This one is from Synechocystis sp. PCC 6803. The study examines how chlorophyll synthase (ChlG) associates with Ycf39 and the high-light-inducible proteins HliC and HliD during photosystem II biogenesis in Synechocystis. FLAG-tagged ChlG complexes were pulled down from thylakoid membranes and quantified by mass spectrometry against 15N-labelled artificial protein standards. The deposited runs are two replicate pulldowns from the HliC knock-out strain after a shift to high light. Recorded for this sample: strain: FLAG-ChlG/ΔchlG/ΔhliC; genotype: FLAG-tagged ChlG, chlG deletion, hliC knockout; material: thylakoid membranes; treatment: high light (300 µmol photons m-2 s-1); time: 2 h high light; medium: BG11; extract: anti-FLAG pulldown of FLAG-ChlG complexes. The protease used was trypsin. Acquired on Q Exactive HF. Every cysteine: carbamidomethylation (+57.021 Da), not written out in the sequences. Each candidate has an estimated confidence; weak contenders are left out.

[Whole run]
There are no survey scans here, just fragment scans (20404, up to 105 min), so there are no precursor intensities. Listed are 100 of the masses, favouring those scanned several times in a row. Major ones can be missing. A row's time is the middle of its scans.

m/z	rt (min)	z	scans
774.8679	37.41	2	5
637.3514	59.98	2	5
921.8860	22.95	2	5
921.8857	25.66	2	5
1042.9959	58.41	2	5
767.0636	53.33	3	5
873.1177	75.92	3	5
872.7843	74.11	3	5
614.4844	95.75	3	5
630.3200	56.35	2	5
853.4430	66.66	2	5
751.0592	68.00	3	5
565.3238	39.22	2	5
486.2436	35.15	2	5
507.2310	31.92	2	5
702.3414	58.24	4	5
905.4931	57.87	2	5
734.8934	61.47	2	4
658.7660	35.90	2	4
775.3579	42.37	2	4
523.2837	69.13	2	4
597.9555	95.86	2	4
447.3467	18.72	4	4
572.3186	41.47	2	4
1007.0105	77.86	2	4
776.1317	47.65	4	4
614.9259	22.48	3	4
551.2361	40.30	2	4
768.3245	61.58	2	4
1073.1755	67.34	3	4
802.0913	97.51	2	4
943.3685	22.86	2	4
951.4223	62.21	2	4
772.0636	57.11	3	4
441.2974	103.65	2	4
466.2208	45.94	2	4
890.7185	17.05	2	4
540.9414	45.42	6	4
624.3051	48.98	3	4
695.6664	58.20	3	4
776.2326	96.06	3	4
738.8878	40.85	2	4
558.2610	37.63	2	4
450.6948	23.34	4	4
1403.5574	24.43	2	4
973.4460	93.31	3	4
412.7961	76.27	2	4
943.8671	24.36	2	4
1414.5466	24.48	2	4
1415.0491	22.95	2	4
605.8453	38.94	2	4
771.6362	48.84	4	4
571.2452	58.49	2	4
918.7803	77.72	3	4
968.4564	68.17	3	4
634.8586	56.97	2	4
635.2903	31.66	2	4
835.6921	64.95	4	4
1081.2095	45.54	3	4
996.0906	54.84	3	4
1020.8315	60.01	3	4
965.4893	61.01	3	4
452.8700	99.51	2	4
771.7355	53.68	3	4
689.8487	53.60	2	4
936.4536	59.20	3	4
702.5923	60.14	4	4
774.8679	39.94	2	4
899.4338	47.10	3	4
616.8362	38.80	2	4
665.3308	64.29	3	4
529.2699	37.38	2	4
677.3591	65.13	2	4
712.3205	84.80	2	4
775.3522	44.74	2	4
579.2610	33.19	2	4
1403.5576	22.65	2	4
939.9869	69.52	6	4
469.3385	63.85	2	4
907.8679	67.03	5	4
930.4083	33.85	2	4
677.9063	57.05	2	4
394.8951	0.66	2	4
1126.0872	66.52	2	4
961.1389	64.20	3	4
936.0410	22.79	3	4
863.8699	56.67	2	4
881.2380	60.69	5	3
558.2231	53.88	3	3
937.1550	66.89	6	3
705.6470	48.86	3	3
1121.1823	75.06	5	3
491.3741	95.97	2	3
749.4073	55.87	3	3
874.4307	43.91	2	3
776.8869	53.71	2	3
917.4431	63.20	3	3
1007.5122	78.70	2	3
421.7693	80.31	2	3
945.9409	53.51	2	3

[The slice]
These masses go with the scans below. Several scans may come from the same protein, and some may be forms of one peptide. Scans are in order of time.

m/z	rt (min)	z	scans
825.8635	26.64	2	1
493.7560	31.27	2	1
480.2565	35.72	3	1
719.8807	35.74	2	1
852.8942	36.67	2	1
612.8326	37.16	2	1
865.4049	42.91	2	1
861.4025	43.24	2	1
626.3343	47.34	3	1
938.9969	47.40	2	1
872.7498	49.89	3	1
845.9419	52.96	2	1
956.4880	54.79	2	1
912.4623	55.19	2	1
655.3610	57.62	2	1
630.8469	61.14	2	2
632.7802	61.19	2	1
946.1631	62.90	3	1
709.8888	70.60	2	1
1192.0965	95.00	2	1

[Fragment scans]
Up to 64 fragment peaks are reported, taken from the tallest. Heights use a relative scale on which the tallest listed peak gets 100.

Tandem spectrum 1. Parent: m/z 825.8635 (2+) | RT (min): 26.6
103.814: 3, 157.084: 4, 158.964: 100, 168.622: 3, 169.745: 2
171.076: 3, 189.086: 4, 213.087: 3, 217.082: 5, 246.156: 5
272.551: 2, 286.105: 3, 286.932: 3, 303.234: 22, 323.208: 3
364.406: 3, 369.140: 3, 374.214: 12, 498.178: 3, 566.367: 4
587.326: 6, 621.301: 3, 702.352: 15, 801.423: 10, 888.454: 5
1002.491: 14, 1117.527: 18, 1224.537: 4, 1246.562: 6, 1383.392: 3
Proposed sequence: TDSTEDNSVDNVQAR (99%)
Fragment annotation:
189.09,a2
217.08,b2
246.16,y2
286.11,b3-H2O
374.21,y3
587.33,y5
702.35,y6
801.42,y7
888.45,y8
1002.49,y9
1117.53,y10
1246.56,y11

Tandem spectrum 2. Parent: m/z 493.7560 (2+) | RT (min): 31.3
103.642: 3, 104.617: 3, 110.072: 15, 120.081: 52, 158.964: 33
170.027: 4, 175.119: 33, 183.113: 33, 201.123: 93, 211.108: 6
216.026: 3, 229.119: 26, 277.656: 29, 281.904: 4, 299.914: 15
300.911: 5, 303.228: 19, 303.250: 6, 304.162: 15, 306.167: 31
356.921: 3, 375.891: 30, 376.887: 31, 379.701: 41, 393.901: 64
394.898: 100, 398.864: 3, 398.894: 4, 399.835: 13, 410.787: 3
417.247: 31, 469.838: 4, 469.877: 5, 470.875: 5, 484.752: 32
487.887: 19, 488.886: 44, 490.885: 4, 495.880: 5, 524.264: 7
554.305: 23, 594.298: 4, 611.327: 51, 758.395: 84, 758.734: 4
Proposed sequence: EVFGHLER (99%)
Fragment annotation:
110.07,imm. H
120.08,imm. F
175.12,y1
201.12,a2
211.11,b2-H2O
229.12,b2
277.66,y4++
304.16,y2
306.17,y5++
379.70,y6++
417.25,y3
484.75,parent-H2O++
554.31,y4
594.30,y5-NH3
611.33,y5
758.40,y6

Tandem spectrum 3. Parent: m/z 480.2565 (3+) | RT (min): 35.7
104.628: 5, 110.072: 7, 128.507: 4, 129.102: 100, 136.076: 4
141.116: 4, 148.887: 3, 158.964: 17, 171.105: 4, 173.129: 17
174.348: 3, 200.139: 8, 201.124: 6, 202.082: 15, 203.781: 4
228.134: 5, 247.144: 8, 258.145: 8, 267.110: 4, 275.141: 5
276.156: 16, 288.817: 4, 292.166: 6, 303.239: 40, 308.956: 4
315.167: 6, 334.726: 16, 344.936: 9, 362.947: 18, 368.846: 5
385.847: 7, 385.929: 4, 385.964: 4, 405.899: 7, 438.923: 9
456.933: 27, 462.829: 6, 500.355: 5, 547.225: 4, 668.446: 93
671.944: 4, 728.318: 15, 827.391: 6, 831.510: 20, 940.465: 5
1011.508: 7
Proposed sequence: LSNLALVHEADEK (99%)
Fragment annotation:
110.07,imm. H
129.10,y1-H2O
173.13,a2
201.12,b2
258.15,y2-H2O
276.16,y2
315.17,b3
728.32,y6
827.39,y7
1011.51,y9

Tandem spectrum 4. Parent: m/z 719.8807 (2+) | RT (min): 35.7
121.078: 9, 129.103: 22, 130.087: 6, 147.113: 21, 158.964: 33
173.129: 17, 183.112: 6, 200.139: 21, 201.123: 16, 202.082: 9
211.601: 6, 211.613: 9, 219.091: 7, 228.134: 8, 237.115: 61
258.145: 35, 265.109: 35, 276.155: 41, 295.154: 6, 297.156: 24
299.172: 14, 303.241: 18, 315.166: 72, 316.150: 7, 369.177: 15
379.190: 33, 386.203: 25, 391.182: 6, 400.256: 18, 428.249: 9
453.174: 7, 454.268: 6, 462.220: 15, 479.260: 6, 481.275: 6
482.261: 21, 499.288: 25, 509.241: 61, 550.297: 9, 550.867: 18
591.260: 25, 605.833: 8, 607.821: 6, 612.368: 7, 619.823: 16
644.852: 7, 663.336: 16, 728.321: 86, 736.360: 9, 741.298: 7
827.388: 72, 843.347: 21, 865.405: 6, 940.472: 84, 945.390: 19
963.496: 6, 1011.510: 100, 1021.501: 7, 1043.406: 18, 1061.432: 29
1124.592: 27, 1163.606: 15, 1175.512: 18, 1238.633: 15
The same neutral mass as scan 3, at another charge and at about the same time. The peaks in common include scan 3's b2, b3, y2, y6, y7 and y9.
Proposed sequence: LSNLALVHEADEK (99%)
Fragment annotation:
129.10,y1-H2O
130.09,y1-NH3
147.11,y1
173.13,a2
183.11,b2-H2O
200.14,internal-NL-CO
201.12,b2
202.08,internal-SN
228.13,internal-NL
258.15,y2-H2O
276.16,y2
297.16,b3-H2O
299.17,internal-NLA
315.17,b3
386.20,internal-SNLA
391.18,y3
400.26,a4
428.25,b4
453.17,internal-HEAD
462.22,y4
479.26,internal-LVHE
481.28,b5-H2O
482.26,b5-NH3
499.29,b5
591.26,y5
612.37,b6
619.82,y11++
663.34,y12++
728.32,y6
827.39,y7
940.47,y8
1011.51,y9
1124.59,y10
1163.61,b11
1238.63,y11

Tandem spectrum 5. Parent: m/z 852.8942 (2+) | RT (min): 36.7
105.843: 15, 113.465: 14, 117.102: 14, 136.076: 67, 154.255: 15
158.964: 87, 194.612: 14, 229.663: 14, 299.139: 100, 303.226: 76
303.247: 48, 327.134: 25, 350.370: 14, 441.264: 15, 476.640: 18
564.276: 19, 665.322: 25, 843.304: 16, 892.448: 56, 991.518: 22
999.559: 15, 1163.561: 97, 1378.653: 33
Proposed sequence: YYSQGDVNLTGSTGSR (90%)
Fragment annotation:
136.08,imm. Y
299.14,a2
327.13,b2
564.28,y6
665.32,y7
892.45,y9
991.52,y10
1163.56,y12
1378.65,y14

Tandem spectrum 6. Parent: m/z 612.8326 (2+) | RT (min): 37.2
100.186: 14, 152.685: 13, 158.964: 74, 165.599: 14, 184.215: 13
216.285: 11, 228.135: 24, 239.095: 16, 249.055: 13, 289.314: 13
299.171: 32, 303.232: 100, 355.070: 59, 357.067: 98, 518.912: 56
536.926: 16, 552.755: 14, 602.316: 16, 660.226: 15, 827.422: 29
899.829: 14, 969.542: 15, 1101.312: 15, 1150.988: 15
Proposed sequence: NLAVPQPDGSVK (90%)
Fragment annotation:
228.14,b2
299.17,b3
602.32,y6
827.42,y8

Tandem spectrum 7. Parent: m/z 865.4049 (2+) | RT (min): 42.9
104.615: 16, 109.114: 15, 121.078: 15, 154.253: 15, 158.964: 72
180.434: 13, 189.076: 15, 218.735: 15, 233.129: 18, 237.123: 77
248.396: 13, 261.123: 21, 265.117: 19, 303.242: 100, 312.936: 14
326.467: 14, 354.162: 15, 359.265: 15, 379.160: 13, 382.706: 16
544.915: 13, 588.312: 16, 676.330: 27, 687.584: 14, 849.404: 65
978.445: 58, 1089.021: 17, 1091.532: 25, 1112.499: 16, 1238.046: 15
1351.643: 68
Proposed sequence: TYNPYLESGDSGALSR (90%)
Fragment annotation:
233.13,internal-PY-CO
237.12,a2
261.12,internal-PY
265.12,b2
379.16,b3
676.33,y13++
849.40,y9
978.45,y10
1091.53,y11
1351.64,y13

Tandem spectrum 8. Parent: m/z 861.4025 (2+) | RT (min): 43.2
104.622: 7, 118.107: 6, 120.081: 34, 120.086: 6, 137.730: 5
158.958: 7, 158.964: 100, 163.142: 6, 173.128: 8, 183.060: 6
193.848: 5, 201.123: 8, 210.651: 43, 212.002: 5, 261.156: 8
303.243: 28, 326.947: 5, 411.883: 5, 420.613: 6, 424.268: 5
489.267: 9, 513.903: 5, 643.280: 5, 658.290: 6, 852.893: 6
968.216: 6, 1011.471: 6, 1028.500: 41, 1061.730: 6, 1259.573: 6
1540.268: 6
Proposed sequence: LSFDGSSPDNNVDINK (90%)
Fragment annotation:
120.08,imm. F
173.13,a2
201.12,b2
261.16,y2
489.27,y4
852.89,parent-NH3++
1011.47,y9-NH3
1028.50,y9

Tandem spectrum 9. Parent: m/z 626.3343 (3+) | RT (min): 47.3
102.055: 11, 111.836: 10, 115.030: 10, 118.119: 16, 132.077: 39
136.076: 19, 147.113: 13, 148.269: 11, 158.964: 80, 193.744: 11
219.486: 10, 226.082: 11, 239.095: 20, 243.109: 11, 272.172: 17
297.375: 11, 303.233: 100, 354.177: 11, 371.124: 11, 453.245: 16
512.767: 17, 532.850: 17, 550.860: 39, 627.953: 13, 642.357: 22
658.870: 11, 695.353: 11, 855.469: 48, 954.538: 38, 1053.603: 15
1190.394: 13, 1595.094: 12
Proposed sequence: NQPAGQVEVVNVQELPR (90%)
Fragment annotation:
102.06,imm. E
226.08,b2-NH3
243.11,b2
272.17,y2
354.18,internal-QPAG
453.25,internal-PAGQV
642.36,y5
695.35,b7
855.47,y7
954.54,y8
1053.60,y9

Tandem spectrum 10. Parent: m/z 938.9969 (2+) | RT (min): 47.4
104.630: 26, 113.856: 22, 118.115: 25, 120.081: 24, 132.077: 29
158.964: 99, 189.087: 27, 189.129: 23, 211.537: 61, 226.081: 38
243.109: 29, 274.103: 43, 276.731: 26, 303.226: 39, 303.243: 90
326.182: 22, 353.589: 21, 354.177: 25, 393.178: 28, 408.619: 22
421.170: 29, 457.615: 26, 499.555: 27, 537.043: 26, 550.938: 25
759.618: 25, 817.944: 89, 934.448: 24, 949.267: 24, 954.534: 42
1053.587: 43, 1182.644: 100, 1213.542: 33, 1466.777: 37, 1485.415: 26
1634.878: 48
Proposed sequence: NQPAGQVEVVNVQELPR (90%)
Fragment annotation:
226.08,b2-NH3
243.11,b2
354.18,internal-QPAG
817.94,y15++
954.53,y8
1182.64,y10
1634.88,y15

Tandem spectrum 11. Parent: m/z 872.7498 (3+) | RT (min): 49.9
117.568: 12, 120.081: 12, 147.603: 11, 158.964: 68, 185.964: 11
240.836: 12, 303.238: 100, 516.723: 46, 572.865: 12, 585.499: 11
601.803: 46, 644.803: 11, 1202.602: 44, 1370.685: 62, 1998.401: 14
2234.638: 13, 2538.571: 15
Proposed sequence: QQDNIDNFGAAAPAPVEENATLSSR via the M+1 peak (60%)
Fragment annotation:
120.08,imm. F
601.80,y11++
1202.60,y11
1370.69,y13

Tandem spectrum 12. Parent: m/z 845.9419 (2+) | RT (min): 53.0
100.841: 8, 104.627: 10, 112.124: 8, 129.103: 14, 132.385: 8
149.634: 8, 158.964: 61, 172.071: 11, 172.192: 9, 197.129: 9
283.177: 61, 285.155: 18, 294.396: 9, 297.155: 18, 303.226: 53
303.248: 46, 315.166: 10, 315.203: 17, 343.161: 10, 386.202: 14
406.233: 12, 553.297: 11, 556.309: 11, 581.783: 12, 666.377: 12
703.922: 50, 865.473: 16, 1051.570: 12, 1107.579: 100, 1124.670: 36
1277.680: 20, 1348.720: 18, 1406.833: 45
Proposed sequence: GDGIAGIGGQAQLFTSAK (90%)
Fragment annotation:
129.10,y1-H2O
285.16,internal-GIGG
315.17,a4
343.16,b4
406.23,y4
553.30,y5
666.38,y6
865.47,y8
1107.58,y11
1277.68,y13
1348.72,y14

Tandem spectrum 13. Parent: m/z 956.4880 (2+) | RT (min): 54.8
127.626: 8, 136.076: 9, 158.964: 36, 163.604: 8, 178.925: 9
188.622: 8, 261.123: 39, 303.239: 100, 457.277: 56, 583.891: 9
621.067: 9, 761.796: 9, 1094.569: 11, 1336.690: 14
Proposed sequence: NSPYIIEAQYQFPVNK via the M+1 peak (60%)
Fragment annotation:
136.08,imm. Y
457.28,y4
1094.57,y9
1336.69,y11

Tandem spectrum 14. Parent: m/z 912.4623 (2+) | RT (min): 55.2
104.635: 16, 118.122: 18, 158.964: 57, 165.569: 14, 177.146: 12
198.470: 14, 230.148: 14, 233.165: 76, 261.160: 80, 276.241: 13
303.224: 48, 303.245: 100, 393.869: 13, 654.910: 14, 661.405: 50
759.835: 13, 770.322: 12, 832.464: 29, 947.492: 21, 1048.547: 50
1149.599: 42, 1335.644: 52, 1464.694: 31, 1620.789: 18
Proposed sequence: FIVEGETTDGNPLYIR (99%)
Fragment annotation:
233.17,a2
261.16,b2
661.41,y5
832.46,y7
947.49,y8
1048.55,y9
1149.60,y10
1335.64,y12
1464.69,y13

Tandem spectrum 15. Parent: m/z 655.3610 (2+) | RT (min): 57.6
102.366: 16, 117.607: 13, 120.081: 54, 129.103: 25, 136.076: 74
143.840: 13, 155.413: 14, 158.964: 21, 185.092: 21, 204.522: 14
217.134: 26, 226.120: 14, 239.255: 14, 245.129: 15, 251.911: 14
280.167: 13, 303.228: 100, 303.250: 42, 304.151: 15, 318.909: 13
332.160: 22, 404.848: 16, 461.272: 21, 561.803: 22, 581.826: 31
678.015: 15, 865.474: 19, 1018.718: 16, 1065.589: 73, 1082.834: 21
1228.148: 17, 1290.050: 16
Proposed sequence: FPSLYQLSLNK (99%)
Fragment annotation:
120.08,imm. F
129.10,y1-H2O
136.08,imm. Y
185.09,internal-PS
217.13,a2
245.13,b2
332.16,b3
461.27,y4
581.83,y10++
865.47,y7
1065.59,y9

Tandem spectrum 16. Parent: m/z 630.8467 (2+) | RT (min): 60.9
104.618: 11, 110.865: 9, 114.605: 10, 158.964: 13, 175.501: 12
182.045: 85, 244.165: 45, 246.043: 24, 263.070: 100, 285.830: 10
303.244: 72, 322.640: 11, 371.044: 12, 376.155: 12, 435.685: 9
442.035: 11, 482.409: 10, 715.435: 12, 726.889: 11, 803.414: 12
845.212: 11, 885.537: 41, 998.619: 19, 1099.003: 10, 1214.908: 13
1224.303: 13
Proposed sequence: DM[Oxidation]LGLASSLLPK (90%)
Fragment annotation:
244.17,y2
263.07,b2
376.16,b3
715.44,y7
885.54,y9
998.62,y10

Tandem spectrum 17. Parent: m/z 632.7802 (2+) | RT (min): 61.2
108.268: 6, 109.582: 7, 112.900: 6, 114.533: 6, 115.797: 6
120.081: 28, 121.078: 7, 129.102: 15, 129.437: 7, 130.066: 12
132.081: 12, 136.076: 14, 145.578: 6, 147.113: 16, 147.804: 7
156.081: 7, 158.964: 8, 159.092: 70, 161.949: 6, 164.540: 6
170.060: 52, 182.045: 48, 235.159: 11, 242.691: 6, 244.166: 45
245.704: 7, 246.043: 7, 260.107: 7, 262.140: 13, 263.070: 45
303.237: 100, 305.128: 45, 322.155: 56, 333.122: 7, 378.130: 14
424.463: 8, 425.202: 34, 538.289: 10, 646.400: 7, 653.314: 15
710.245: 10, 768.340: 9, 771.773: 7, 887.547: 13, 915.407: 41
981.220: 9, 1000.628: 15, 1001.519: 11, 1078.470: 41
Proposed sequence: WYFDDLYDK (99%)
Fragment annotation:
120.08,imm. F
129.10,y1-H2O
136.08,imm. Y
147.11,y1
159.09,imm. W
262.14,y2
322.16,a2
378.13,internal-FDD
425.20,y3
538.29,y4
653.31,y5
768.34,y6
915.41,y7
1078.47,y8

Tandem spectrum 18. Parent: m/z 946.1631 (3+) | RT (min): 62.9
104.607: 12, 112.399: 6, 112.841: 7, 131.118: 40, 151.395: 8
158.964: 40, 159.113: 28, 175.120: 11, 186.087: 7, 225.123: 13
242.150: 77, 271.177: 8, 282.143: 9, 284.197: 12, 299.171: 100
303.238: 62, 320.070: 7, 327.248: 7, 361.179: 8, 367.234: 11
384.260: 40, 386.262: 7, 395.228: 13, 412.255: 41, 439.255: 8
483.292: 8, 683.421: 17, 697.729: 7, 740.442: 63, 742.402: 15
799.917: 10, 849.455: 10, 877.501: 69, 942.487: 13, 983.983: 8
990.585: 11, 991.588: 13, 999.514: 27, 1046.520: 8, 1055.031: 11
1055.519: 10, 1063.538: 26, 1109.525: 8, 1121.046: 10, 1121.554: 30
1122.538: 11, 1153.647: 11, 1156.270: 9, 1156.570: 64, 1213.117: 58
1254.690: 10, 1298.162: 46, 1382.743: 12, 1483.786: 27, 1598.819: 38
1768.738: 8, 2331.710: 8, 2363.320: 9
Proposed sequence: LQGLIADQNWVDTQTYIHGPLGQLR (99%)
Fragment annotation:
175.12,y1
186.09,internal-QG
225.12,b2-NH3
242.15,b2
271.18,a3
282.14,b3-NH3
284.20,internal-GLI
299.17,b3
384.26,a4
395.23,b4-NH3
412.26,b4
439.26,y8++
683.42,y6
740.44,y7
742.40,y13++
799.92,y14++
849.46,y15++
877.50,y8
942.49,y16++
990.59,y9
991.59,y9 M+1
999.51,y17++
1055.03,y18-NH3++
1063.54,y18++
1121.05,y19++
1153.65,y10
1156.57,y20++
1213.12,y21++
1254.69,y11
1298.16,y23++
1382.74,y12
1483.79,y13
1598.82,y14

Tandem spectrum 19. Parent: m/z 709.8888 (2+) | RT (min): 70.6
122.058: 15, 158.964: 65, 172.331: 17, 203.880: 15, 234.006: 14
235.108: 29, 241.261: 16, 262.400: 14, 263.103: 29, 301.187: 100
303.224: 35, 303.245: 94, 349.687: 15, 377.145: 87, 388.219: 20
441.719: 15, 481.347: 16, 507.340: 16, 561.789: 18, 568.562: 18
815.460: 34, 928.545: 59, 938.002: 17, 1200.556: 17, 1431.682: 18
Proposed sequence: DFNLLSLNLSPGK via the M+1 peak (99%)
Fragment annotation:
235.11,a2
263.10,b2
301.19,y3
377.15,b3
388.22,y4
815.46,y8
928.55,y9

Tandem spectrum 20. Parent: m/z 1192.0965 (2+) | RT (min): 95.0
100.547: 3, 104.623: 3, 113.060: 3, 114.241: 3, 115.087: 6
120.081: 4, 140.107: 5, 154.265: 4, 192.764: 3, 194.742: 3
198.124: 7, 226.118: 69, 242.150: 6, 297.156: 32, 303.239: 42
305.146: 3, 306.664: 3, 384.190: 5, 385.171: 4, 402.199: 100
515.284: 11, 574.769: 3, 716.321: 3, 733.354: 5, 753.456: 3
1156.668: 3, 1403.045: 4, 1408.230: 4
Proposed sequence: IQYQEALADFDSFLNLLPQAS (90%)
Fragment annotation:
120.08,imm. F
198.12,internal-PQ-CO
226.12,internal-PQ
242.15,b2
297.16,internal-PQA
305.15,y3
384.19,y4-H2O
385.17,y4-NH3
402.20,y4
515.28,y5
716.32,b6-NH3
733.35,b6

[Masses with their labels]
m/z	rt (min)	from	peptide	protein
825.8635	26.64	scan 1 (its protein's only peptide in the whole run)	TDSTEDNSVDNVQAR	secE (rests on one peptide)
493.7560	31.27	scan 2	EVFGHLER	psbQ
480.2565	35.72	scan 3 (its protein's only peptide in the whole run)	LSNLALVHEADEK	rpmI (rests on one peptide)
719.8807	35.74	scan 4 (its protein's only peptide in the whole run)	LSNLALVHEADEK	rpmI (rests on one peptide)
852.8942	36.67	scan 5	YYSQGDVNLTGSTGSR	Slr1908 protein (P73103)
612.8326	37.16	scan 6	NLAVPQPDGSVK	Slr0013 protein (Q55671)
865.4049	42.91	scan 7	TYNPYLESGDSGALSR	Slr1908 protein (P73103)
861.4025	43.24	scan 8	LSFDGSSPDNNVDINK	Slr1908 protein (P73103)
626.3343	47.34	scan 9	NQPAGQVEVVNVQELPR	Slr0013 protein (Q55671)
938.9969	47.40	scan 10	NQPAGQVEVVNVQELPR	Slr0013 protein (Q55671)
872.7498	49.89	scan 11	QQDNIDNFGAAAPAPVEENATLSSR via the M+1 peak (uncertain)	Slr1908 protein (P73103), if the peptide is right
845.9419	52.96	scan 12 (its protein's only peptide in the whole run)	GDGIAGIGGQAQLFTSAK	ycf47 (rests on one peptide)
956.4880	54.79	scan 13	NSPYIIEAQYQFPVNK via the M+1 peak (uncertain)	Slr1908 protein (P73103), if the peptide is right
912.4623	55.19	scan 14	FIVEGETTDGNPLYIR	Slr1552 protein (P73446)
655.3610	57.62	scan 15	FPSLYQLSLNK	ndhF
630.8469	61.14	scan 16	DM[Oxidation]LGLASSLLPK	psbQ
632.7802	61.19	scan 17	WYFDDLYDK	ndhF
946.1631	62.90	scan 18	LQGLIADQNWVDTQTYIHGPLGQLR	psbQ
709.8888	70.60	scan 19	DFNLLSLNLSPGK via the M+1 peak	Slr1552 protein (P73446)
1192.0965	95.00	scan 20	IQYQEALADFDSFLNLLPQAS	psbQ

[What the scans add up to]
- Scans 2, 16, 18 and 20: 4 peptides of CyanoQ (psbQ, P73048). These scans cover residues 59-83, 85-96, 107-114 and 129-149 of its 149 residues.
- Scans 5, 7 and 8: 3 peptides of Slr1908 protein (slr1908, P73103). These scans cover residues 275-290, 317-332 and 422-437 of its 591 residues. Scans 11 and 13 may belong here too.
- Scans 6, 9 and 10: 2 peptides of Slr0013 protein (slr0013, Q55671). These scans cover residues 84-112 of its 175 residues.
- Scans 14 and 19: 2 peptides of Slr1552 protein (slr1552, P73446). These scans cover residues 699-714 and 788-800 of its 844 residues.
- Scans 15 and 17: 2 peptides of NAD(P)H-quinone oxidoreductase chain 5 (ndhF, Q55429). These scans cover residues 594-613 of its 681 residues.